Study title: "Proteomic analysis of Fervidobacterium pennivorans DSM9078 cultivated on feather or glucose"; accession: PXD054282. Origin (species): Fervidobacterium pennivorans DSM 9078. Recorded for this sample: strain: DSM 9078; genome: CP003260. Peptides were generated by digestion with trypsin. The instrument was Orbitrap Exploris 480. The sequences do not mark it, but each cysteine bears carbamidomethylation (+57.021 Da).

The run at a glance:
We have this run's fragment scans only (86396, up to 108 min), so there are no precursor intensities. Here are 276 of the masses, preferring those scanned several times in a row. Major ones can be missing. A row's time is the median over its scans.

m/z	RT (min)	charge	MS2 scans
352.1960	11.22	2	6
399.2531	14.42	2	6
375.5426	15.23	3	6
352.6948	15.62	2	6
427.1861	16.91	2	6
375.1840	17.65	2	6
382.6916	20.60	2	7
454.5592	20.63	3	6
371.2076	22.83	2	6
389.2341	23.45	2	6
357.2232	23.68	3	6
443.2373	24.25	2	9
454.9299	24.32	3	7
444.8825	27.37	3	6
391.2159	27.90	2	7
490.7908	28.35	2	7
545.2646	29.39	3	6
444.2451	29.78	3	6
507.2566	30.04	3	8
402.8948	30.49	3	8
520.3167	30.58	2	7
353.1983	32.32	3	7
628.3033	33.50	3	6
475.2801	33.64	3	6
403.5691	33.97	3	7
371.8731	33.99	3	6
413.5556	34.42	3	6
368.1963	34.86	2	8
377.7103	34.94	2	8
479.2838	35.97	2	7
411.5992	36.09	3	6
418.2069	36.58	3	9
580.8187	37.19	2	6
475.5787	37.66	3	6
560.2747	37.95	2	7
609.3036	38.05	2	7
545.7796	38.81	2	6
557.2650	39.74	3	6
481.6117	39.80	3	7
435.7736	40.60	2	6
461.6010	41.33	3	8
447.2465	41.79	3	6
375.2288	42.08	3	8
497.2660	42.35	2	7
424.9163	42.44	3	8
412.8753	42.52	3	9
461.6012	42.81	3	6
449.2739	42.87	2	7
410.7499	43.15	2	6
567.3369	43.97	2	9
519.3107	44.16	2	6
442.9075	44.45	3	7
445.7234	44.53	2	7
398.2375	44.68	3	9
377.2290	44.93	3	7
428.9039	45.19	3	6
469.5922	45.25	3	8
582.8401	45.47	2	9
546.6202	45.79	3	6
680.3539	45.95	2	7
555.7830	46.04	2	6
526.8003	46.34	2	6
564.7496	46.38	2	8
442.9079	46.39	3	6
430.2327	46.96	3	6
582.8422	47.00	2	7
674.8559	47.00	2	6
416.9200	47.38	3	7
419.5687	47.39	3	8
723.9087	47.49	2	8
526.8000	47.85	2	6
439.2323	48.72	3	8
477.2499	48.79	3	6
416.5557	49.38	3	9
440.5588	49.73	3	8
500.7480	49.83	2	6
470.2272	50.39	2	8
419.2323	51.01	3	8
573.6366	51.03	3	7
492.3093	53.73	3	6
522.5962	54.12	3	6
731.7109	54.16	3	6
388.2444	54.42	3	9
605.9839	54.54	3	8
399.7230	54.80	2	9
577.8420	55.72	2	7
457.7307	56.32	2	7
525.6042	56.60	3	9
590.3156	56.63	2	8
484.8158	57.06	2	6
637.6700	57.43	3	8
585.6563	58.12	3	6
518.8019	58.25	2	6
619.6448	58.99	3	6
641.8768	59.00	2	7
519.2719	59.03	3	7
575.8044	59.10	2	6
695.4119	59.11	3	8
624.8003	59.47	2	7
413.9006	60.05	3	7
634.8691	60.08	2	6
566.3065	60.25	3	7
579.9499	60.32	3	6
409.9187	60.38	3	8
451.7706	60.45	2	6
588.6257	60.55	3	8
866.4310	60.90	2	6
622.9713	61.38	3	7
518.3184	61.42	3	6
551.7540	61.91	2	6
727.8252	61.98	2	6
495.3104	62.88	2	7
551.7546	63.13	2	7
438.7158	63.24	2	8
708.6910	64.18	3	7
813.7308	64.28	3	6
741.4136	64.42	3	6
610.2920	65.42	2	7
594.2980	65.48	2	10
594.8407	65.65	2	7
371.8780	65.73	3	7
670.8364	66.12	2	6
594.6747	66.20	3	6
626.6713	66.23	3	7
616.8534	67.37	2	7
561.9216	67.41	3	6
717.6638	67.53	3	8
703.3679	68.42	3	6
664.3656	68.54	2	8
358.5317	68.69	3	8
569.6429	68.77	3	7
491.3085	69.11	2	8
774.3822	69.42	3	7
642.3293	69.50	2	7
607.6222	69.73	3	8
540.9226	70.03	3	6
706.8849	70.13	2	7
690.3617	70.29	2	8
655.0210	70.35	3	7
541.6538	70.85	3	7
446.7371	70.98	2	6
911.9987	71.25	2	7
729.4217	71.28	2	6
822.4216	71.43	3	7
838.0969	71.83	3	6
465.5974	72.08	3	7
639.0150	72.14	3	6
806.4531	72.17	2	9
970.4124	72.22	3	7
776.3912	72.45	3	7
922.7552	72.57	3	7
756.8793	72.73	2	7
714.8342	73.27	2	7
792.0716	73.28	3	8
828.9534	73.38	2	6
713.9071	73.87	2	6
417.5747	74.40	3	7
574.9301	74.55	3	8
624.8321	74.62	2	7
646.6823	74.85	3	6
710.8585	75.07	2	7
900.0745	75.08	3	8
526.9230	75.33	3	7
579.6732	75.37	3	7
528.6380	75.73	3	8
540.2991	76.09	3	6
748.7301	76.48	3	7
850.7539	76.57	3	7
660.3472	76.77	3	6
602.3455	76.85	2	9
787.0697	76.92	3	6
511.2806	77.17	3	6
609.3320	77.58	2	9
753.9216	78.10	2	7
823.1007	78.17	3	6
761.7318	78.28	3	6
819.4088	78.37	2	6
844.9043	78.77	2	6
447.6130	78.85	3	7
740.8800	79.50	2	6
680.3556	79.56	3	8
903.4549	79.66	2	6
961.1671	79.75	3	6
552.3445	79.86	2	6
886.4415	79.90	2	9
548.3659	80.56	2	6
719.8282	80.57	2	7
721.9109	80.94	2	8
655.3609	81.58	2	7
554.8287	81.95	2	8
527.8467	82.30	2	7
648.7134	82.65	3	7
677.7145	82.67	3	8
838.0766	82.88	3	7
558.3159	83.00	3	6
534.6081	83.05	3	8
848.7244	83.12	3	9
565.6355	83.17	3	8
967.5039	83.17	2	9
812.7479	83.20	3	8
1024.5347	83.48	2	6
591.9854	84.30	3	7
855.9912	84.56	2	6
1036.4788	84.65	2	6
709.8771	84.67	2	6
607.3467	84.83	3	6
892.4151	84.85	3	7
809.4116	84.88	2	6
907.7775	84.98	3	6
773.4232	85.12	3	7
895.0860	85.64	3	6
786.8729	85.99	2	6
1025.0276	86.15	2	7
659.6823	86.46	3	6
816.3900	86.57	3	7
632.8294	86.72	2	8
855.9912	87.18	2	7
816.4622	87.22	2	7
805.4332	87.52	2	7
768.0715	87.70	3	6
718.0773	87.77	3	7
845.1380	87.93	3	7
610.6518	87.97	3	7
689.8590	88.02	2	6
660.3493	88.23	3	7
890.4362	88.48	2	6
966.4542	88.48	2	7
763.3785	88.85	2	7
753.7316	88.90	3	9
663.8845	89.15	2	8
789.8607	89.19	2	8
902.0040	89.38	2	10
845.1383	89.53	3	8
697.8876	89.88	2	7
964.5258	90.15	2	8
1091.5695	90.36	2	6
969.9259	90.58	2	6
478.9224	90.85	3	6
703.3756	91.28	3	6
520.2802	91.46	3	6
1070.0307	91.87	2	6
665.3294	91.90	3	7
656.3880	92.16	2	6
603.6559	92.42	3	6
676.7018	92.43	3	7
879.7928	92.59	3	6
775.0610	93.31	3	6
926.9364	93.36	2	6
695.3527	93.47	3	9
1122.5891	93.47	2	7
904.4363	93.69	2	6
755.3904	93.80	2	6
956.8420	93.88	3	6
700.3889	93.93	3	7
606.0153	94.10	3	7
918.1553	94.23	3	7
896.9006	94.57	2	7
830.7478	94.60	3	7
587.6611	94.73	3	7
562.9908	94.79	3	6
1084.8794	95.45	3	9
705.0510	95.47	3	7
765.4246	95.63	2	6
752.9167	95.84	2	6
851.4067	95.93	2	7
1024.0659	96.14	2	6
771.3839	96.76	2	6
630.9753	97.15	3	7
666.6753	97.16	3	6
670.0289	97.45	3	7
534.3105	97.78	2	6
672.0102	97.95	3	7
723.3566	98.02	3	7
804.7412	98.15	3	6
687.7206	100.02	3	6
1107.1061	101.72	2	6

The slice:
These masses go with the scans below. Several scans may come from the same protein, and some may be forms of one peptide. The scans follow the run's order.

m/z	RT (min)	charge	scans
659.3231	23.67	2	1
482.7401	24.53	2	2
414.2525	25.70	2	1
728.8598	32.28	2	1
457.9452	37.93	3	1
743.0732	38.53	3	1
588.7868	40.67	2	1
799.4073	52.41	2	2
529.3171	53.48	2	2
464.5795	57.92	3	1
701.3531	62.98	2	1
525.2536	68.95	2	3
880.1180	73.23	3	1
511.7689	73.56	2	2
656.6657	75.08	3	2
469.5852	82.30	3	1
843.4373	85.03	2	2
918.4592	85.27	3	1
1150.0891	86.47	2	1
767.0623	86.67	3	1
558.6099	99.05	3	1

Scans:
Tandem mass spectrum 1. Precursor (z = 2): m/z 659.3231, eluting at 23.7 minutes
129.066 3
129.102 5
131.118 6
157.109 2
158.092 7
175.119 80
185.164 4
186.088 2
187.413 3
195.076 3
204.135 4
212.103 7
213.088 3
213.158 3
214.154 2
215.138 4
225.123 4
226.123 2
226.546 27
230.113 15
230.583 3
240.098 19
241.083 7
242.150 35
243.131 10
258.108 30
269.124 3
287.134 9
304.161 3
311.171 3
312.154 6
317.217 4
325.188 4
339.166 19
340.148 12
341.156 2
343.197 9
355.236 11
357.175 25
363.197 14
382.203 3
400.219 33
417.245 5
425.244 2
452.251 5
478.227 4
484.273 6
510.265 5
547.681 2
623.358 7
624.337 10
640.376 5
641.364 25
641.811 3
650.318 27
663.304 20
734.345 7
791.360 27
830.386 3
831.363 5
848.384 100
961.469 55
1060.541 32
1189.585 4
Peptide candidates:
  QEVLGGAGQDTSR	0.99
Peak assignments: 129.066 (int GA) | 157.109 (y1-H2O) | 158.092 (y1-NH3) | 175.119 (y1) | 185.164 (int VL-CO) | 186.088 (int GQ) | 213.158 (int VL) | 230.113 (a2) | 240.098 (b2-H2O) | 241.083 (b2-NH3) | 258.108 (b2) | 339.166 (b3-H2O) | 340.148 (b3-NH3) | 357.175 (b3) | 363.197 (y3) | 452.251 (b4-H2O) | 478.227 (y4) | 510.265 (b5-NH3) | 650.318 (precursor-H2O++) | 663.304 (y6) | 734.345 (y7) | 791.360 (y8) | 830.386 (y9-H2O) | 831.363 (y9-NH3) | 848.384 (y9) | 961.469 (y10) | 1060.541 (y11) | 1189.585 (y12)

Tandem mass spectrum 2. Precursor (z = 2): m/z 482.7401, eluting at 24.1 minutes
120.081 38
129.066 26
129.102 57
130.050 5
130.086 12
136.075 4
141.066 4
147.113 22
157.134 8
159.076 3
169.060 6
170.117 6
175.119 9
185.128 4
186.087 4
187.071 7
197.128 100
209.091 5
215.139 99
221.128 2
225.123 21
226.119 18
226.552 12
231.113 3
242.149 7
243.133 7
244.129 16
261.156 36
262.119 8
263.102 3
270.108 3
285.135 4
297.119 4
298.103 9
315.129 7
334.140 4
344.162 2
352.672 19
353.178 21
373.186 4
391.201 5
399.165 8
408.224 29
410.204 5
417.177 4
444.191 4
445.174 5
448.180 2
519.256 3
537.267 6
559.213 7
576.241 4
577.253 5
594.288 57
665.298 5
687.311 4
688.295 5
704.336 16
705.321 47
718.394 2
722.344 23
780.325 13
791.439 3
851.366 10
Peptide candidates:
  EIQGEFNK	0.99
Peak assignments: 120.081 (imm(F)) | 129.102 (y1-H2O) | 130.086 (y1-NH3) | 147.113 (y1) | 159.076 (int GE-CO) | 169.060 (int GE-H2O) | 186.087 (int QG) | 187.071 (int GE) | 215.139 (a2) | 225.123 (b2-H2O) | 242.149 (int IQ) | 243.133 (b2) | 244.129 (y2-NH3) | 261.156 (y2) | 262.119 (int FN) | 297.119 (int QGE-H2O) | 315.129 (int QGE) | 334.140 (int GEF) | 352.672 (y6-H2O++) | 353.178 (b3-H2O) | 391.201 (y3-NH3) | 408.224 (y3) | 410.204 (b4-H2O) | 448.180 (int GEFN) | 519.256 (y4-H2O) | 537.267 (y4) | 594.288 (y5) | 705.321 (y6-NH3) | 722.344 (y6)

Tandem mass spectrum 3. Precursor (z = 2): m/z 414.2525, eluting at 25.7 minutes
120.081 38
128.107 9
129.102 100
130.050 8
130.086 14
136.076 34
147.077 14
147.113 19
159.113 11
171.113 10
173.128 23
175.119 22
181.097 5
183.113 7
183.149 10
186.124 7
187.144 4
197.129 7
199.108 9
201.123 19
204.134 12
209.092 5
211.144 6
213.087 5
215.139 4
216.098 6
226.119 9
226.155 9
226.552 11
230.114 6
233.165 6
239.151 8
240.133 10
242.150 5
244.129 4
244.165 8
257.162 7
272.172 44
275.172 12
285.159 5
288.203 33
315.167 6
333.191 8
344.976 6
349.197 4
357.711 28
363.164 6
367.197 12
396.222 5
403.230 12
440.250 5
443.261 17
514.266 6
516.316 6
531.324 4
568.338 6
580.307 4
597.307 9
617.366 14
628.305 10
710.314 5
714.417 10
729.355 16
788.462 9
Peptide candidates:
  LPTIQKQ	0.99
Peak assignments: 130.050 (y1-NH3) | 147.077 (y1) | 183.149 (a2) | 211.144 (b2) | 257.162 (y2-H2O) | 275.172 (y2) | 349.197 (y6-NH3++) | 357.711 (y6++) | 403.230 (y3) | 516.316 (y4) | 617.366 (y5) | 714.417 (y6)

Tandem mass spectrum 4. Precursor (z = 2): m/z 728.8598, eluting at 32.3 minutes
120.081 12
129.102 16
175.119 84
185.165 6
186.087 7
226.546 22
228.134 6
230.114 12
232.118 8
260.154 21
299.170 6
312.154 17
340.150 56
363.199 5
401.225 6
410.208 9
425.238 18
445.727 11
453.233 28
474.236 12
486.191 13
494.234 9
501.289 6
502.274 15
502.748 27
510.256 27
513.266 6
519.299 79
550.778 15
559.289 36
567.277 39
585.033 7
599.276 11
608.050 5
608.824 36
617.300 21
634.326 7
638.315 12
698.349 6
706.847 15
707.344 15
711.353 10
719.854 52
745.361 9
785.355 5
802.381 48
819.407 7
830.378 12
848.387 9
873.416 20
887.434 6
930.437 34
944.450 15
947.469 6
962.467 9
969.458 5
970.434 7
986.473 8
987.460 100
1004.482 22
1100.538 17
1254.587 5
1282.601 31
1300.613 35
Peptide candidates:
  [Gln->pyro-Glu]-QEVLGGAGQDTSRR	0.99
Peak assignments: 175.119 (y1) | 186.087 (int GQ) | 228.134 (int LGG) | 299.170 (int LGGA) | 312.154 (a3) | 340.150 (b3) | 401.225 (y3-NH3) | 410.208 (y7++) | 425.238 (a4) | 445.727 (y8++) | 453.233 (b4) | 474.236 (y9++) | 494.234 (y10-NH3++) | 501.289 (y4-H2O) | 502.274 (y4-NH3) | 502.748 (y10++) | 510.256 (b5) | 519.299 (y4) | 550.778 (y11-NH3++) | 559.289 (y11++) | 567.277 (b6) | 608.824 (y12++) | 617.300 (y5-NH3) | 634.326 (y5) | 638.315 (b7) | 719.854 (precursor-H2O++) | 745.361 (y6-NH3) | 802.381 (y7-NH3) | 819.407 (y7) | 873.416 (y8-NH3) | 930.437 (y9-NH3) | 947.469 (y9) | 986.473 (y10-H2O) | 987.460 (y10-NH3) | 1004.482 (y10) | 1100.538 (y11-NH3) | 1282.601 (b13)

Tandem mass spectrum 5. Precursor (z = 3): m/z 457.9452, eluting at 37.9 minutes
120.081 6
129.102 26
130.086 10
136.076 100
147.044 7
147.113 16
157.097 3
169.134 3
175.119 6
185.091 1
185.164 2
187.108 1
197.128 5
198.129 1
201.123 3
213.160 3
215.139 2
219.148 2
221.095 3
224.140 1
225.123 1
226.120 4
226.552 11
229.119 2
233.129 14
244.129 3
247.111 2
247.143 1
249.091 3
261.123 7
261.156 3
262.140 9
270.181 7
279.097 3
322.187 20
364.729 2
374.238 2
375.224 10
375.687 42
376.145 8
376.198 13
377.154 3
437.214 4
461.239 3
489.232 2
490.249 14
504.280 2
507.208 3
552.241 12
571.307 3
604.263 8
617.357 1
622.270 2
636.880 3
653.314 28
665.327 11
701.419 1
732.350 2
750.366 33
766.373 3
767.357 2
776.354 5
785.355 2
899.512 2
Peptide candidates:
  VSKDLKDIVLNK	0.90
Peak assignments: 129.102 (y1-H2O) | 130.086 (y1-NH3) | 147.113 (y1) | 187.108 (b2) | 244.129 (y2-NH3) | 261.156 (y2) | 374.238 (y3) | 636.880 (y11++) | 701.419 (y6) | 899.512 (b8)

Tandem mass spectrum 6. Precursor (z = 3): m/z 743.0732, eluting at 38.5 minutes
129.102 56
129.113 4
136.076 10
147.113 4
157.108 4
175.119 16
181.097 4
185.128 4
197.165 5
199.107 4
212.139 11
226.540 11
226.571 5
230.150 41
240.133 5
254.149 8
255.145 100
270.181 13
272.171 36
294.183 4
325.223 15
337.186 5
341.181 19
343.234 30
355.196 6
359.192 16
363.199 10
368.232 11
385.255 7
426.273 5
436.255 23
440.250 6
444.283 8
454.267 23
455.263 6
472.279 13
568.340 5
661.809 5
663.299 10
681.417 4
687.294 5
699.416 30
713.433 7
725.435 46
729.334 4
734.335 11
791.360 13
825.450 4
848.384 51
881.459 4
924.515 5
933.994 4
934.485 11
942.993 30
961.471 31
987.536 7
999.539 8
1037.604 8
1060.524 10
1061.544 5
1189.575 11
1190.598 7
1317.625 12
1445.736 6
Relative to scan 1, the neutral mass is about 909.57 Da heavier. The peaks in common include that scan's y3, y6, y7, y8, y9, y10, y11 and y12.
Peptide candidates:
  TKLPTIQKQEVLGGAGQDTSR	0.98
Peak assignments: 129.113 (imm(R)) | 157.108 (y1-H2O) | 175.119 (y1) | 212.139 (b2-H2O) | 230.150 (b2) | 270.181 (int VLG) | 325.223 (b3-H2O) | 343.234 (b3) | 363.199 (y3) | 440.250 (int PTIQ) | 663.299 (y6) | 681.417 (b12-H2O++) | 734.335 (y7) | 791.360 (y8) | 848.384 (y9) | 933.994 (y18-H2O++) | 934.485 (y18-NH3++) | 942.993 (y18++) | 961.471 (y10) | 999.539 (y19++) | 1060.524 (y11) | 1189.575 (y12) | 1317.625 (y13) | 1445.736 (y14)

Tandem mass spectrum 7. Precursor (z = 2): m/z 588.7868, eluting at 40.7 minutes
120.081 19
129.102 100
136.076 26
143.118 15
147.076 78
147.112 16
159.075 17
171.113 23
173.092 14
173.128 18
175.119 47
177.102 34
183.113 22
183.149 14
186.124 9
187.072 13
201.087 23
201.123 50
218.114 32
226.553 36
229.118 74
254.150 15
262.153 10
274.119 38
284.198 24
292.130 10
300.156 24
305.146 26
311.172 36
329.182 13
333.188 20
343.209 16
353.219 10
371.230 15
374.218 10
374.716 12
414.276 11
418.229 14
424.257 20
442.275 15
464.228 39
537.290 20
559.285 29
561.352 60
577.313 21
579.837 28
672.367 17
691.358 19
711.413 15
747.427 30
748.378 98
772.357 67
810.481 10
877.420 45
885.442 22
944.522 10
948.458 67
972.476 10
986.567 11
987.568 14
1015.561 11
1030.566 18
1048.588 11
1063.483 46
Peptide candidates:
  LDAEGNIMASR	0.99
Peak assignments: 175.119 (y1) | 201.123 (a2) | 229.118 (b2) | 262.153 (y2) | 300.156 (b3) | 333.188 (y3) | 464.228 (y4) | 577.313 (y5) | 691.358 (y6) | 748.378 (y7) | 877.420 (y8) | 948.458 (y9) | 1063.483 (y10)

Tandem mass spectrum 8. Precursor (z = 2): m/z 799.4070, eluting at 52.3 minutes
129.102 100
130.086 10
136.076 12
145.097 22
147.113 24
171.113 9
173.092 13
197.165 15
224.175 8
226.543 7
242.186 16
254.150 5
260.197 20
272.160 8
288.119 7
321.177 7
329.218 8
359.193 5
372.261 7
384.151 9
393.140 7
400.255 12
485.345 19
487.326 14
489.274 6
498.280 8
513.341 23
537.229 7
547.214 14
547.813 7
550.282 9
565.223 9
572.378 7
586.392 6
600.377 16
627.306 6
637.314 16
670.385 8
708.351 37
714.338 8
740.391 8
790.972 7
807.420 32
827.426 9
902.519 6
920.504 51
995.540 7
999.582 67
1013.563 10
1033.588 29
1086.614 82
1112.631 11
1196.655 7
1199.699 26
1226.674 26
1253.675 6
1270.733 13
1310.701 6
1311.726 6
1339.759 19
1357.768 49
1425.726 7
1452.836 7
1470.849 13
Peptide candidates:
  TADGGYILVASTQSSK	0.99
Peak assignments: 129.102 (y1-H2O) | 130.086 (y1-NH3) | 136.076 (imm(Y)) | 145.097 (a2) | 147.113 (y1) | 173.092 (b2) | 288.119 (b3) | 321.177 (y3) | 359.193 (int VAST) | 384.151 (b5-H2O) | 393.140 (int DGGY) | 537.229 (a6) | 547.214 (b6-H2O) | 550.282 (y5) | 565.223 (b6) | 637.314 (y6) | 708.351 (y7) | 807.420 (y8) | 920.504 (y9) | 1033.588 (y10) | 1196.655 (y11) | 1253.675 (y12) | 1310.701 (y13) | 1425.726 (y14)

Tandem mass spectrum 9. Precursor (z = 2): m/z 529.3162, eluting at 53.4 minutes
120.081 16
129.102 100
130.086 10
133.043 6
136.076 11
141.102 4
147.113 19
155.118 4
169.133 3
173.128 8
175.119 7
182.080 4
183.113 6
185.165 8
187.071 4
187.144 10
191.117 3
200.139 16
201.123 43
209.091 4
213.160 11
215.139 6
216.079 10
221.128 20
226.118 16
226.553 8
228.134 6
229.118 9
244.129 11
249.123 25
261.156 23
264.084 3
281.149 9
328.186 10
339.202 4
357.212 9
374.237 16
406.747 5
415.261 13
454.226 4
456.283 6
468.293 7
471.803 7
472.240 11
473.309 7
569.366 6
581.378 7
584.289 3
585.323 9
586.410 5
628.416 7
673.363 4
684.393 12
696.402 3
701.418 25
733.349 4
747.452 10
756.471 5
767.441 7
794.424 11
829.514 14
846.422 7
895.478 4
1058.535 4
Relative to scan 5, this peptide measures about 314.20 Da lighter. Recurring here: scan 5's y1, y2, y3 and y6. Moved by the same mass: scan 5's b8 to 585.323 (b5 here).
Peptide candidates:
  DLKDIVLNK	0.99
Peak assignments: 129.102 (y1-H2O) | 130.086 (y1-NH3) | 147.113 (y1) | 201.123 (a2) | 229.118 (b2) | 244.129 (y2-NH3) | 261.156 (y2) | 328.186 (int DIV) | 339.202 (b3-H2O) | 357.212 (b3) | 374.237 (y3) | 406.747 (y7-NH3++) | 415.261 (y7++) | 454.226 (b4-H2O) | 456.283 (y4-NH3) | 471.803 (y8++) | 472.240 (b4) | 473.309 (y4) | 569.366 (y5-NH3) | 585.323 (b5) | 684.393 (b6) | 701.418 (y6) | 829.514 (y7)
Apparently also in the isolation window: CMADLPVPR/2 at m/z 529.76, with 175.119 (y1) | 468.293 (y4) | 581.378 (y5) | 696.402 (y6) | 767.441 (y7)

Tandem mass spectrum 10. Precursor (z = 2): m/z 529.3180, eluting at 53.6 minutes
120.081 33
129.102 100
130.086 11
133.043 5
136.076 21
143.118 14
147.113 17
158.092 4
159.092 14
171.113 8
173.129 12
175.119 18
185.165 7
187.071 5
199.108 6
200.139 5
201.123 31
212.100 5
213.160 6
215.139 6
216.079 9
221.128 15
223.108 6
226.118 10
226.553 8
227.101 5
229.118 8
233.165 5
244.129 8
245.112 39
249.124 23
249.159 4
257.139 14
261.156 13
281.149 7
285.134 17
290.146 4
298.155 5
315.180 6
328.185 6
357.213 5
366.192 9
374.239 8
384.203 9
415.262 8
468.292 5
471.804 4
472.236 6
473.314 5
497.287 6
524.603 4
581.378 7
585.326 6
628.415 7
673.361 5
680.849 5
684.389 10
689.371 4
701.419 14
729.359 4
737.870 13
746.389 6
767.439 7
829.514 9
The same precursor as scan 9 and at about the same time. Recurring here: scan 9's y1, y2, y3, y4, y6, y7, y7++ and y8++.
Peptide candidates:
  DLKDIVLNK	0.99
Peak assignments: 129.102 (y1-H2O) | 130.086 (y1-NH3) | 147.113 (y1) | 201.123 (a2) | 229.118 (b2) | 244.129 (y2-NH3) | 261.156 (y2) | 328.185 (int DIV) | 357.213 (b3) | 374.239 (y3) | 415.262 (y7++) | 471.804 (y8++) | 472.236 (b4) | 473.314 (y4) | 585.326 (b5) | 684.389 (b6) | 701.419 (y6) | 829.514 (y7)

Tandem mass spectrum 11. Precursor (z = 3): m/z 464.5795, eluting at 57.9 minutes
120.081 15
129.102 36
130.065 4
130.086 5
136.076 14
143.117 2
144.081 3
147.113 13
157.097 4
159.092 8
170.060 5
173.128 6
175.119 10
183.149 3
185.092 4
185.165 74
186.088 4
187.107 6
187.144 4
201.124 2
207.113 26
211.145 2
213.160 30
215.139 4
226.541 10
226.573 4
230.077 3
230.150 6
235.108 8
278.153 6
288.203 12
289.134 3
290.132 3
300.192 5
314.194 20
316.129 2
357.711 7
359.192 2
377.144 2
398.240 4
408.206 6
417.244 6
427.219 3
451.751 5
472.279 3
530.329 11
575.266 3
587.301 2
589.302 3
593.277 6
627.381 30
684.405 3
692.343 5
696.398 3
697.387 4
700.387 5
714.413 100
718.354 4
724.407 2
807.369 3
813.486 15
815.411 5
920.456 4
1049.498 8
Peptide candidates:
  LTKELDVEWMK	0.90
Peak assignments: 129.102 (y1-H2O) | 130.086 (y1-NH3) | 147.113 (y1) | 159.092 (imm(W)) | 187.144 (a2) | 215.139 (b2) | 278.153 (y2) | 472.279 (b4) | 575.266 (y4-H2O) | 589.302 (y9++) | 593.277 (y4) | 692.343 (y5) | 700.387 (b6) | 807.369 (y6) | 920.456 (y7) | 1049.498 (y8)
Apparently also in the isolation window: IVSPLEIR/2 at m/z 463.79, with 175.119 (y1) | 213.160 (b2) | 288.203 (y2) | 300.192 (b3) | 417.244 (y3) | 530.329 (y4) | 627.381 (y5) | 714.413 (y6) | 813.486 (y7)

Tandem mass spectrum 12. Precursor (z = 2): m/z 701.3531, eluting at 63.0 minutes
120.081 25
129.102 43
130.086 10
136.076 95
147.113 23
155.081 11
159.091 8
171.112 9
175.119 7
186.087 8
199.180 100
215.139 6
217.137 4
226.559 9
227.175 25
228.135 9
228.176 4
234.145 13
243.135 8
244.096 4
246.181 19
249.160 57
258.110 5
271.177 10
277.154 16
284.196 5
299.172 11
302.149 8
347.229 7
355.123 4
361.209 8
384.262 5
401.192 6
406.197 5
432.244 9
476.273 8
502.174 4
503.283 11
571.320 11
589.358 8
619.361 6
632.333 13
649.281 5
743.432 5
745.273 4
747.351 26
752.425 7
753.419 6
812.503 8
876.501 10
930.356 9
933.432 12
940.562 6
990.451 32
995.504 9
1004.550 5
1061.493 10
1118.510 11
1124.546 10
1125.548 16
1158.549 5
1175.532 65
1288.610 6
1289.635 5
Peptide candidates:
  LLGGAGWDEAADVK	0.99
Peak assignments: 129.102 (y1-H2O) | 130.086 (y1-NH3) | 147.113 (y1) | 159.091 (imm(W)) | 171.112 (int LG) | 186.087 (int GGA) | 199.180 (a2) | 227.175 (b2) | 228.135 (int LGG) | 246.181 (y2) | 258.110 (int AAD) | 284.196 (b3) | 299.172 (int LGGA) | 361.209 (y3) | 432.244 (y4) | 503.283 (y5) | 747.351 (y7) | 933.432 (y8) | 990.451 (y9) | 1061.493 (y10) | 1118.510 (y11) | 1175.532 (y12) | 1288.610 (y13)

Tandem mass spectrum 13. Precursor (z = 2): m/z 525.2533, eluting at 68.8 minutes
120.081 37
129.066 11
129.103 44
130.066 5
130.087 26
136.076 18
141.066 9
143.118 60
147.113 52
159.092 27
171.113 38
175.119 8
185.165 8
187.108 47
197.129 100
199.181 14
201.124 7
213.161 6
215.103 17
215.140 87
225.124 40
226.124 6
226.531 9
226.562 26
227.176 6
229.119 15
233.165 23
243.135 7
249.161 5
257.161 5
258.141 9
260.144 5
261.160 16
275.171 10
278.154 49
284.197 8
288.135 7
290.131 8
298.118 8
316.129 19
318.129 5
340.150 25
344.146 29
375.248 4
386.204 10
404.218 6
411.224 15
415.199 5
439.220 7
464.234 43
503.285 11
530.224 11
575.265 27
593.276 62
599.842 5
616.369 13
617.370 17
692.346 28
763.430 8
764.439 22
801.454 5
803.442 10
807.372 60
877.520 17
Compared with scan 11, the neutral mass is about 342.22 Da lighter. The peaks in common include scan 11's y1, y2, y4, y5 and y6.
Peptide candidates:
  ELDVEWMK	0.99
Peak assignments: 129.103 (y1-H2O) | 130.087 (y1-NH3) | 147.113 (y1) | 159.092 (imm(W)) | 187.108 (int DV-CO) | 201.124 (int LD-CO) | 215.103 (int DV) | 215.140 (a2) | 225.124 (b2-H2O) | 229.119 (int LD) | 243.135 (b2) | 260.144 (y2-H2O) | 278.154 (y2) | 288.135 (y4-H2O++) | 290.131 (int WM-CO) | 298.118 (int EW-H2O) | 316.129 (int EW) | 318.129 (int WM) | 340.150 (b3-H2O) | 344.146 (int DVE) | 415.199 (int VEW) | 439.220 (b4-H2O) | 464.234 (y3) | 530.224 (int DVEW) | 575.265 (y4-H2O) | 593.276 (y4) | 692.346 (y5) | 807.372 (y6)
Apparently also in the isolation window: AVLFLVEQK/2 at m/z 523.82, with 171.113 (b2) | 275.171 (y2) | 284.197 (b3) | 404.218 (y3) | 503.285 (y4) | 616.369 (y5)

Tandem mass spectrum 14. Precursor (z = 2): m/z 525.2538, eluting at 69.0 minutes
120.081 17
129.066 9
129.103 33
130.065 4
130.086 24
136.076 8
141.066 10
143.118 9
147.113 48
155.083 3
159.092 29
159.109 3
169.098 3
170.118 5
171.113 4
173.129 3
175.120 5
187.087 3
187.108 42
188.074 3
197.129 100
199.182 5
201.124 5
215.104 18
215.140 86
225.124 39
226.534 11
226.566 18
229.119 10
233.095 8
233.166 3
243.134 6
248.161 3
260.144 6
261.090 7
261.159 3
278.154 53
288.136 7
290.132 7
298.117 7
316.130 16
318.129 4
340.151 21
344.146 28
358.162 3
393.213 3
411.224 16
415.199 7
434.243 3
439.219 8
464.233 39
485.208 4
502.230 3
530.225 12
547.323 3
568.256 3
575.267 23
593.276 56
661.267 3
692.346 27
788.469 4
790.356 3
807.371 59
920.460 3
Same precursor as scan 13 and at about the same time. Shared peaks include that scan's b2, y1, y2, y3, y4, y5 and y6.
Peptide candidates:
  ELDVEWMK	0.99
Peak assignments: 129.103 (y1-H2O) | 130.086 (y1-NH3) | 147.113 (y1) | 159.092 (imm(W)) | 187.108 (int DV-CO) | 201.124 (int LD-CO) | 215.104 (int DV) | 215.140 (a2) | 225.124 (b2-H2O) | 229.119 (int LD) | 243.134 (b2) | 260.144 (y2-H2O) | 278.154 (y2) | 288.136 (y4-H2O++) | 290.132 (int WM-CO) | 298.117 (int EW-H2O) | 316.130 (int EW) | 318.129 (int WM) | 340.151 (b3-H2O) | 344.146 (int DVE) | 358.162 (b3) | 415.199 (int VEW) | 439.219 (b4-H2O) | 464.233 (y3) | 530.225 (int DVEW) | 575.267 (y4-H2O) | 593.276 (y4) | 692.346 (y5) | 807.371 (y6) | 920.460 (y7)

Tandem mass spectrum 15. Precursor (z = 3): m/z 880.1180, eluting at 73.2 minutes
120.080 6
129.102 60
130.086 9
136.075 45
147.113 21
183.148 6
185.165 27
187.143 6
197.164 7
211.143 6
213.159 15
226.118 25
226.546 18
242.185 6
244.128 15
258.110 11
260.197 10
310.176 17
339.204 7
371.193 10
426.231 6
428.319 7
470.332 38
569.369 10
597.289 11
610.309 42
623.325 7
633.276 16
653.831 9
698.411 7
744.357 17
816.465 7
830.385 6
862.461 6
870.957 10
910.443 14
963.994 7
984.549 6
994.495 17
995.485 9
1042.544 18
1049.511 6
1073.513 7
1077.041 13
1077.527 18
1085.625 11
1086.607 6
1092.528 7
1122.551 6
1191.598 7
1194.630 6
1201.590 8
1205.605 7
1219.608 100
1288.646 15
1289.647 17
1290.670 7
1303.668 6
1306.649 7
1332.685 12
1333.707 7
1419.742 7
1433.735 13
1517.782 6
Peptide candidates:
  LVDKLETNEYTLPQLHFGTEYK	0.99
Peak assignments: 120.080 (imm(F)) | 129.102 (y1-H2O) | 130.086 (y1-NH3) | 136.075 (imm(Y)) | 147.113 (y1) | 183.148 (int LP-CO) | 185.165 (a2) | 211.143 (int LP) | 213.159 (b2) | 226.118 (int PQ) | 242.185 (int KL) | 244.128 (int DK) | 310.176 (y2) | 339.204 (int LPQ) | 569.369 (b5) | 597.289 (y5) | 610.309 (y10++) | 653.831 (b11++) | 698.411 (b6) | 744.357 (y6) | 870.957 (b15-NH3++) | 994.495 (y8) | 1042.544 (b9) | 1122.551 (y9) | 1201.590 (y10-H2O) | 1205.605 (b10) | 1219.608 (y10) | 1288.646 (b11-H2O) | 1289.647 (b11-H2O 13C) | 1306.649 (b11) | 1332.685 (y11) | 1419.742 (b12) | 1433.735 (y12)

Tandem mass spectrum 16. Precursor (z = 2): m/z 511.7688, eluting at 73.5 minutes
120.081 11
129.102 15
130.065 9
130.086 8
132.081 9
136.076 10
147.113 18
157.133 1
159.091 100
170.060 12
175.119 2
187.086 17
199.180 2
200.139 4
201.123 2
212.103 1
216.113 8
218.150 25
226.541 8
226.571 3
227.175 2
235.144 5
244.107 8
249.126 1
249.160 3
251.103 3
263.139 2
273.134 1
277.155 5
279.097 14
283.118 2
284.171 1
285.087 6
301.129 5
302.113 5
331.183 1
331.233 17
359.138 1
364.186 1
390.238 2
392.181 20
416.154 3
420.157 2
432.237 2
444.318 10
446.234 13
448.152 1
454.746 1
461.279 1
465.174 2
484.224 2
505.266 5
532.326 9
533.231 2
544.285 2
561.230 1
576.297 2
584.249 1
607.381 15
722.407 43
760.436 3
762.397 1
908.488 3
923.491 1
Peptide candidates:
  GGWDYLLAK	0.99
Peak assignments: 129.102 (y1-H2O) | 130.086 (y1-NH3) | 136.076 (imm(Y)) | 147.113 (y1) | 159.091 (imm(W)) | 199.180 (int LL-CO) | 200.139 (y2-H2O) | 201.123 (y2-NH3) | 216.113 (int GW-CO) | 218.150 (y2) | 227.175 (int LL) | 244.107 (int GW) | 249.160 (int YL-CO) | 251.103 (int DY-CO) | 273.134 (a3) | 277.155 (int YL) | 279.097 (int DY) | 283.118 (b3-H2O) | 301.129 (b3) | 302.113 (int WD) | 331.233 (y3) | 390.238 (int YLL) | 392.181 (int DYL) | 416.154 (b4) | 444.318 (y4) | 446.234 (y7-NH3++) | 454.746 (y7++) | 465.174 (int WDY) | 505.266 (int DYLL) | 607.381 (y5) | 722.407 (y6) | 908.488 (y7)

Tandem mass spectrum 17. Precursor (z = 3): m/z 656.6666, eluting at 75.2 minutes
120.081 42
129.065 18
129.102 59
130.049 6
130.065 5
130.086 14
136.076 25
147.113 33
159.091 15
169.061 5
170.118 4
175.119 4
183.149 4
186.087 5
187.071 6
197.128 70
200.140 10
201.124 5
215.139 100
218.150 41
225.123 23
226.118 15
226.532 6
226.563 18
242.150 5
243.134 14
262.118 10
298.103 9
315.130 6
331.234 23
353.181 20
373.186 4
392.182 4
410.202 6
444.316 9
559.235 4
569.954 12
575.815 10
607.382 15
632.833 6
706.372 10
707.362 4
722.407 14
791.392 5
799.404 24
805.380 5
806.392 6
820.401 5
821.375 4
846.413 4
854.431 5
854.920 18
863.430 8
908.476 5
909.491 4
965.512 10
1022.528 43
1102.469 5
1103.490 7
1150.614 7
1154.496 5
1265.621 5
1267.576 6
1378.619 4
Relative to scan 16, this peptide measures about 945.45 Da heavier. Recurring here: that scan's y1, y2, y3, y4, y5, y6 and y7.
Peptide candidates:
  EIQGEFNKGGWDYLLAK	0.99
Peak assignments: 120.081 (imm(F)) | 129.102 (y1-H2O) | 130.086 (y1-NH3) | 136.076 (imm(Y)) | 147.113 (y1) | 159.091 (imm(W)) | 169.061 (int GE-H2O) | 186.087 (int QG) | 187.071 (int GE) | 200.140 (y2-H2O) | 201.124 (y2-NH3) | 215.139 (a2) | 218.150 (y2) | 225.123 (b2-H2O) | 242.150 (int IQ) | 243.134 (b2) | 262.118 (int FN) | 315.130 (int QGE) | 331.234 (y3) | 353.181 (b3-H2O) | 392.182 (int DYL) | 410.202 (b4-H2O) | 444.316 (y4) | 575.815 (y10++) | 607.382 (y5) | 632.833 (y11++) | 706.372 (y12++) | 722.407 (y6) | 799.404 (y14++) | 854.431 (y15-H2O++) | 854.920 (y15-NH3++) | 863.430 (y15++) | 908.476 (y7) | 965.512 (y8) | 1022.528 (y9) | 1150.614 (y10)

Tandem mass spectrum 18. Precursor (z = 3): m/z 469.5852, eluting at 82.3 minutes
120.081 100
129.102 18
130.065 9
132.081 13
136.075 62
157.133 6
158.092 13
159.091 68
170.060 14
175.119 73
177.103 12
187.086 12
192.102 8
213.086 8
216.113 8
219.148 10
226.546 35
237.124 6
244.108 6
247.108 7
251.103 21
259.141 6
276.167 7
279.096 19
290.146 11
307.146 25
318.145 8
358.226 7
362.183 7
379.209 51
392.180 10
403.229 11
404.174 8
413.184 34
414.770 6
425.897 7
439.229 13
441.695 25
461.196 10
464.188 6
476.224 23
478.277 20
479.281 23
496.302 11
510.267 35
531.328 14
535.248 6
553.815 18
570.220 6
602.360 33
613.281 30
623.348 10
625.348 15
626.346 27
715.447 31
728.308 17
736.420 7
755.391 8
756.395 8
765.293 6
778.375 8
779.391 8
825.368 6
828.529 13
Compared with scan 16, the neutral mass is about 384.21 Da heavier. Shifted by that mass: that scan's y1 to 531.328 (y4 here), y2 to 602.360 (y5 here), y3 to 715.447 (y6 here), y4 to 828.529 (y7 here).
Peptide candidates:
  GGWDYLLAKLDR	0.99
Peak assignments: 136.075 (imm(Y)) | 158.092 (y1-NH3) | 159.091 (imm(W)) | 175.119 (y1) | 290.146 (y2) | 358.226 (y6++) | 392.180 (int DYL) | 403.229 (y3) | 414.770 (y7++) | 496.302 (y8++) | 531.328 (y4) | 553.815 (y9++) | 602.360 (y5) | 715.447 (y6) | 828.529 (y7)

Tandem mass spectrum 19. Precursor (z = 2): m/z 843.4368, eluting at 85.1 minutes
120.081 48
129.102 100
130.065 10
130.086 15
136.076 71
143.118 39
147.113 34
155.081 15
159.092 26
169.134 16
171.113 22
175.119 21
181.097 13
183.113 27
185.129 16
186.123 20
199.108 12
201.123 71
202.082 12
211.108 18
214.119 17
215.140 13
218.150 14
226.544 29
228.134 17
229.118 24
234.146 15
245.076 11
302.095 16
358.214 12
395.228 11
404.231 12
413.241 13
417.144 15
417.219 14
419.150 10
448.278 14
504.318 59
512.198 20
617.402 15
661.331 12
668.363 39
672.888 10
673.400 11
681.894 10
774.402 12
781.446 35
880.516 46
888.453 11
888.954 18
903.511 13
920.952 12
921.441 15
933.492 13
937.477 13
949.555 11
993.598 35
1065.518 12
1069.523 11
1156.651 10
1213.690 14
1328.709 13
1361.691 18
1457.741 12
Peptide candidates:
  EVEDGYIVLGYTLSK	0.99
Peak assignments: 129.102 (y1-H2O) | 130.086 (y1-NH3) | 136.076 (imm(Y)) | 147.113 (y1) | 201.123 (a2) | 211.108 (b2-H2O) | 229.118 (b2) | 234.146 (y2) | 448.278 (y4) | 512.198 (b5-H2O) | 668.363 (y6) | 781.446 (y7) | 880.516 (y8) | 993.598 (y9) | 1156.651 (y10) | 1213.690 (y11) | 1328.709 (y12) | 1457.741 (y13)

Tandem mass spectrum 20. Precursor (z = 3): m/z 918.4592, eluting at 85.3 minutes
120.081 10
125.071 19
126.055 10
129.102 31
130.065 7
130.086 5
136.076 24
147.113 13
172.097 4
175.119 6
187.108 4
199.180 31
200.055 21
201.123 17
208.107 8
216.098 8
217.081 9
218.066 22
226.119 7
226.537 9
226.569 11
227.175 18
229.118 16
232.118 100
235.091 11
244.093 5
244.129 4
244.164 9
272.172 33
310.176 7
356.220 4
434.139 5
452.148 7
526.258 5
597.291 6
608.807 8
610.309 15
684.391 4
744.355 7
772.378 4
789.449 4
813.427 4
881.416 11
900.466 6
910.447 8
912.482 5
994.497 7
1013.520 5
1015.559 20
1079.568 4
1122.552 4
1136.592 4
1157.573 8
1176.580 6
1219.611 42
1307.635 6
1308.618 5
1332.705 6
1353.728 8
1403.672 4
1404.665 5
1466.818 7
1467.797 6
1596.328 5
Against scan 15, this peptide measures about 115.02 Da heavier. Shared peaks include scan 15's y2, y5, y6, y8, y9, y10, y10++ and y11. Shifted by that mass: scan 15's b5 to 684.391 (b6 here), b6 to 813.427 (b7 here), b9 to 1157.573 (b10 here).
Peptide candidates:
  DLVDKLETNEYTLPQLHFGTEYK	0.99
Peak assignments: 120.081 (imm(F)) | 129.102 (y1-H2O) | 130.086 (y1-NH3) | 136.076 (imm(Y)) | 147.113 (y1) | 201.123 (a2) | 229.118 (b2) | 310.176 (y2) | 597.291 (y5) | 610.309 (y10++) | 684.391 (b6) | 744.355 (y6) | 813.427 (b7) | 881.416 (y7) | 994.497 (y8) | 1122.552 (y9) | 1157.573 (b10) | 1219.611 (y10) | 1332.705 (y11) | 1403.672 (b12-H2O) | 1404.665 (b12-NH3)

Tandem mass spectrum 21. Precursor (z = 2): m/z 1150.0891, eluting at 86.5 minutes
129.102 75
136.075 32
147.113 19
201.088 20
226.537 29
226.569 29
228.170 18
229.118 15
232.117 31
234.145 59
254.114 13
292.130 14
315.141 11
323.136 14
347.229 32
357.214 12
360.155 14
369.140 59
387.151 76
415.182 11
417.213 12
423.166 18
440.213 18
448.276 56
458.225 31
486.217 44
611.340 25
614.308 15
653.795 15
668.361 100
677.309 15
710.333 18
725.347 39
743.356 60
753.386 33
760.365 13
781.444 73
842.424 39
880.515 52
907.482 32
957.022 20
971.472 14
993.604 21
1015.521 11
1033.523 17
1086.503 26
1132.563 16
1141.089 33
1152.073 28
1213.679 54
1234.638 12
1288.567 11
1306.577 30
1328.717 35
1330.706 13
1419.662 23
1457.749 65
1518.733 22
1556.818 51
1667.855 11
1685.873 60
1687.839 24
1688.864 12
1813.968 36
Compared with scan 19, the neutral mass is about 613.30 Da heavier. The peaks in common include that scan's y4, y6, y7, y8, y9, y11, y12 and y13. Moved by the same mass: that scan's b2 to 842.424 (b8 here).
Peptide candidates:
  EAADVKEVEDGYIVLGYTLSK	0.99
Peak assignments: 129.102 (y1-H2O) | 136.075 (imm(Y)) | 147.113 (y1) | 201.088 (b2) | 228.170 (int VK) | 229.118 (int EV) | 234.145 (y2) | 254.114 (b3-H2O) | 347.229 (y3) | 357.214 (int VKE) | 369.140 (b4-H2O) | 387.151 (b4) | 448.276 (y4) | 458.225 (a5) | 486.217 (b5) | 611.340 (y5) | 614.308 (b6) | 653.795 (b12++) | 668.361 (y6) | 710.333 (b13++) | 725.347 (b7-H2O) | 743.356 (b7) | 781.444 (y7) | 842.424 (b8) | 880.515 (y8) | 907.482 (y16++) | 957.022 (y17++) | 971.472 (b9) | 993.604 (y9) | 1033.523 (b19++) | 1086.503 (b10) | 1141.089 (precursor-H2O++) | 1213.679 (y11) | 1288.567 (b12-H2O) | 1306.577 (b12) | 1328.717 (y12) | 1419.662 (b13) | 1457.749 (y13) | 1518.733 (b14) | 1556.818 (y14) | 1667.855 (y15-H2O) | 1685.873 (y15) | 1813.968 (y16)

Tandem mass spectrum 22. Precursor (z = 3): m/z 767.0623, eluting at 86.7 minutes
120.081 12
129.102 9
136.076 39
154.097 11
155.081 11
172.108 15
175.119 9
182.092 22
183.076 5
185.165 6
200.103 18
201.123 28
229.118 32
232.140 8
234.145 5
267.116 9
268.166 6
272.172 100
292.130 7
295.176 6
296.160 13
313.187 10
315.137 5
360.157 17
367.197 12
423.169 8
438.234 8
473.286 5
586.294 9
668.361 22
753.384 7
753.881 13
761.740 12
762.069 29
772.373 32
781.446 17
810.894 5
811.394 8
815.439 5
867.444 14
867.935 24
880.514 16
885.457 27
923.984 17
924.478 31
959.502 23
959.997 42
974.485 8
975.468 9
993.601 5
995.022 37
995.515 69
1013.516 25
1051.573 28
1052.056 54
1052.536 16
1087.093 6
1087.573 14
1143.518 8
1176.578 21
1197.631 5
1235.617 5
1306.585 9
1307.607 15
The same neutral mass as scan 21, in a different charge state and at about the same time. Recurring here: that scan's b12, y2, y6, y7, y8 and y9.
Peptide candidates:
  EAADVKEVEDGYIVLGYTLSK	0.90
Peak assignments: 129.102 (y1-H2O) | 136.076 (imm(Y)) | 183.076 (b2-H2O) | 234.145 (y2) | 668.361 (y6) | 781.446 (y7) | 880.514 (y8) | 993.601 (y9) | 1143.518 (b11) | 1306.585 (b12)

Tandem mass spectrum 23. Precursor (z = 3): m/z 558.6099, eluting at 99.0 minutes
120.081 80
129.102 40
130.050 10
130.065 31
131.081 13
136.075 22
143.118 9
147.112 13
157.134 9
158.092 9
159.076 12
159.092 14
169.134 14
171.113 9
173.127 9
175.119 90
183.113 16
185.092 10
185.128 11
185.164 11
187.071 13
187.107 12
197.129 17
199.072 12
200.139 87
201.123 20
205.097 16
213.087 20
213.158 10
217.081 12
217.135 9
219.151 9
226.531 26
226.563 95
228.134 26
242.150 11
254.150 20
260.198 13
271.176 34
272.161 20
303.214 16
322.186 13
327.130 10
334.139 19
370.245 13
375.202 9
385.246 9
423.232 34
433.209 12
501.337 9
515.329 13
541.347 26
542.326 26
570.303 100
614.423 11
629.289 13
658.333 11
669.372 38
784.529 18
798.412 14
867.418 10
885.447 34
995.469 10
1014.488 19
Peptide candidates:
  NIFGEVESEVFTFR	0.99
Peak assignments: 120.081 (imm(F)) | 158.092 (y1-NH3) | 175.119 (y1) | 200.139 (a2) | 228.134 (b2) | 322.186 (y2) | 334.139 (int FGE) | 375.202 (b3) | 423.232 (y3) | 433.209 (int FGEV) | 570.303 (y4) | 669.372 (y5) | 798.412 (y6) | 885.447 (y7) | 1014.488 (y8)

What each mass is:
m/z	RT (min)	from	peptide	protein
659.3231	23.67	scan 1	QEVLGGAGQDTSR	Fibronectin type-III domain-containing protein (H9UEF3)
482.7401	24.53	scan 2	EIQGEFNK	Fibronectin type-III domain-containing protein (H9UEF3)
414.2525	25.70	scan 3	LPTIQKQ	Fibronectin type-III domain-containing protein (H9UEF3)
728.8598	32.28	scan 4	[Gln->pyro-Glu]-QEVLGGAGQDTSRR	Fibronectin type-III domain-containing protein (H9UEF3)
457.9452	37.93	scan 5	VSKDLKDIVLNK	Fibronectin type-III domain-containing protein (H9UEF3)
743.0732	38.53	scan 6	TKLPTIQKQEVLGGAGQDTSR	Fibronectin type-III domain-containing protein (H9UEF3)
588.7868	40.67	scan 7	LDAEGNIMASR	Fibronectin type-III domain-containing protein (H9UEF3)
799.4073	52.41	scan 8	TADGGYILVASTQSSK	Fibronectin type-III domain-containing protein (H9UEF3)
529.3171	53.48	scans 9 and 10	DLKDIVLNK	Fibronectin type-III domain-containing protein (H9UEF3)
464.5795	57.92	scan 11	LTKELDVEWMK	Fibronectin type-III domain-containing protein (H9UEF3)
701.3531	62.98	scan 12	LLGGAGWDEAADVK	Fibronectin type-III domain-containing protein (H9UEF3)
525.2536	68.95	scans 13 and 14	ELDVEWMK	Fibronectin type-III domain-containing protein (H9UEF3)
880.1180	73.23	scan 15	LVDKLETNEYTLPQLHFGTEYK	Fibronectin type-III domain-containing protein (H9UEF3)
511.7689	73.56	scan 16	GGWDYLLAK	Fibronectin type-III domain-containing protein (H9UEF3)
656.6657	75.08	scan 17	EIQGEFNKGGWDYLLAK	Fibronectin type-III domain-containing protein (H9UEF3)
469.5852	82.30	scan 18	GGWDYLLAKLDR	Fibronectin type-III domain-containing protein (H9UEF3)
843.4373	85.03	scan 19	EVEDGYIVLGYTLSK	Fibronectin type-III domain-containing protein (H9UEF3)
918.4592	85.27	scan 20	DLVDKLETNEYTLPQLHFGTEYK	Fibronectin type-III domain-containing protein (H9UEF3)
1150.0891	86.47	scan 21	EAADVKEVEDGYIVLGYTLSK	Fibronectin type-III domain-containing protein (H9UEF3)
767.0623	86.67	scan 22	EAADVKEVEDGYIVLGYTLSK	Fibronectin type-III domain-containing protein (H9UEF3)
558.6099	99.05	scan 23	NIFGEVESEVFTFR	Fibronectin type-III domain-containing protein (H9UEF3)

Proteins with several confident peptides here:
- Scans 1, 2, 3, 4, 5, 6, 7, 8, 9, 10, 11, 12, 13, 14, 15, 16, 17, 18, 19, 20, 21, 22 and 23: 20 peptides of Fibronectin type-III domain-containing protein (Ferpe_1845, H9UEF3). These scans cover residues 688-710, 717-752, 756-771, 786-845, 901-911 and 958-969 of its 1131 residues.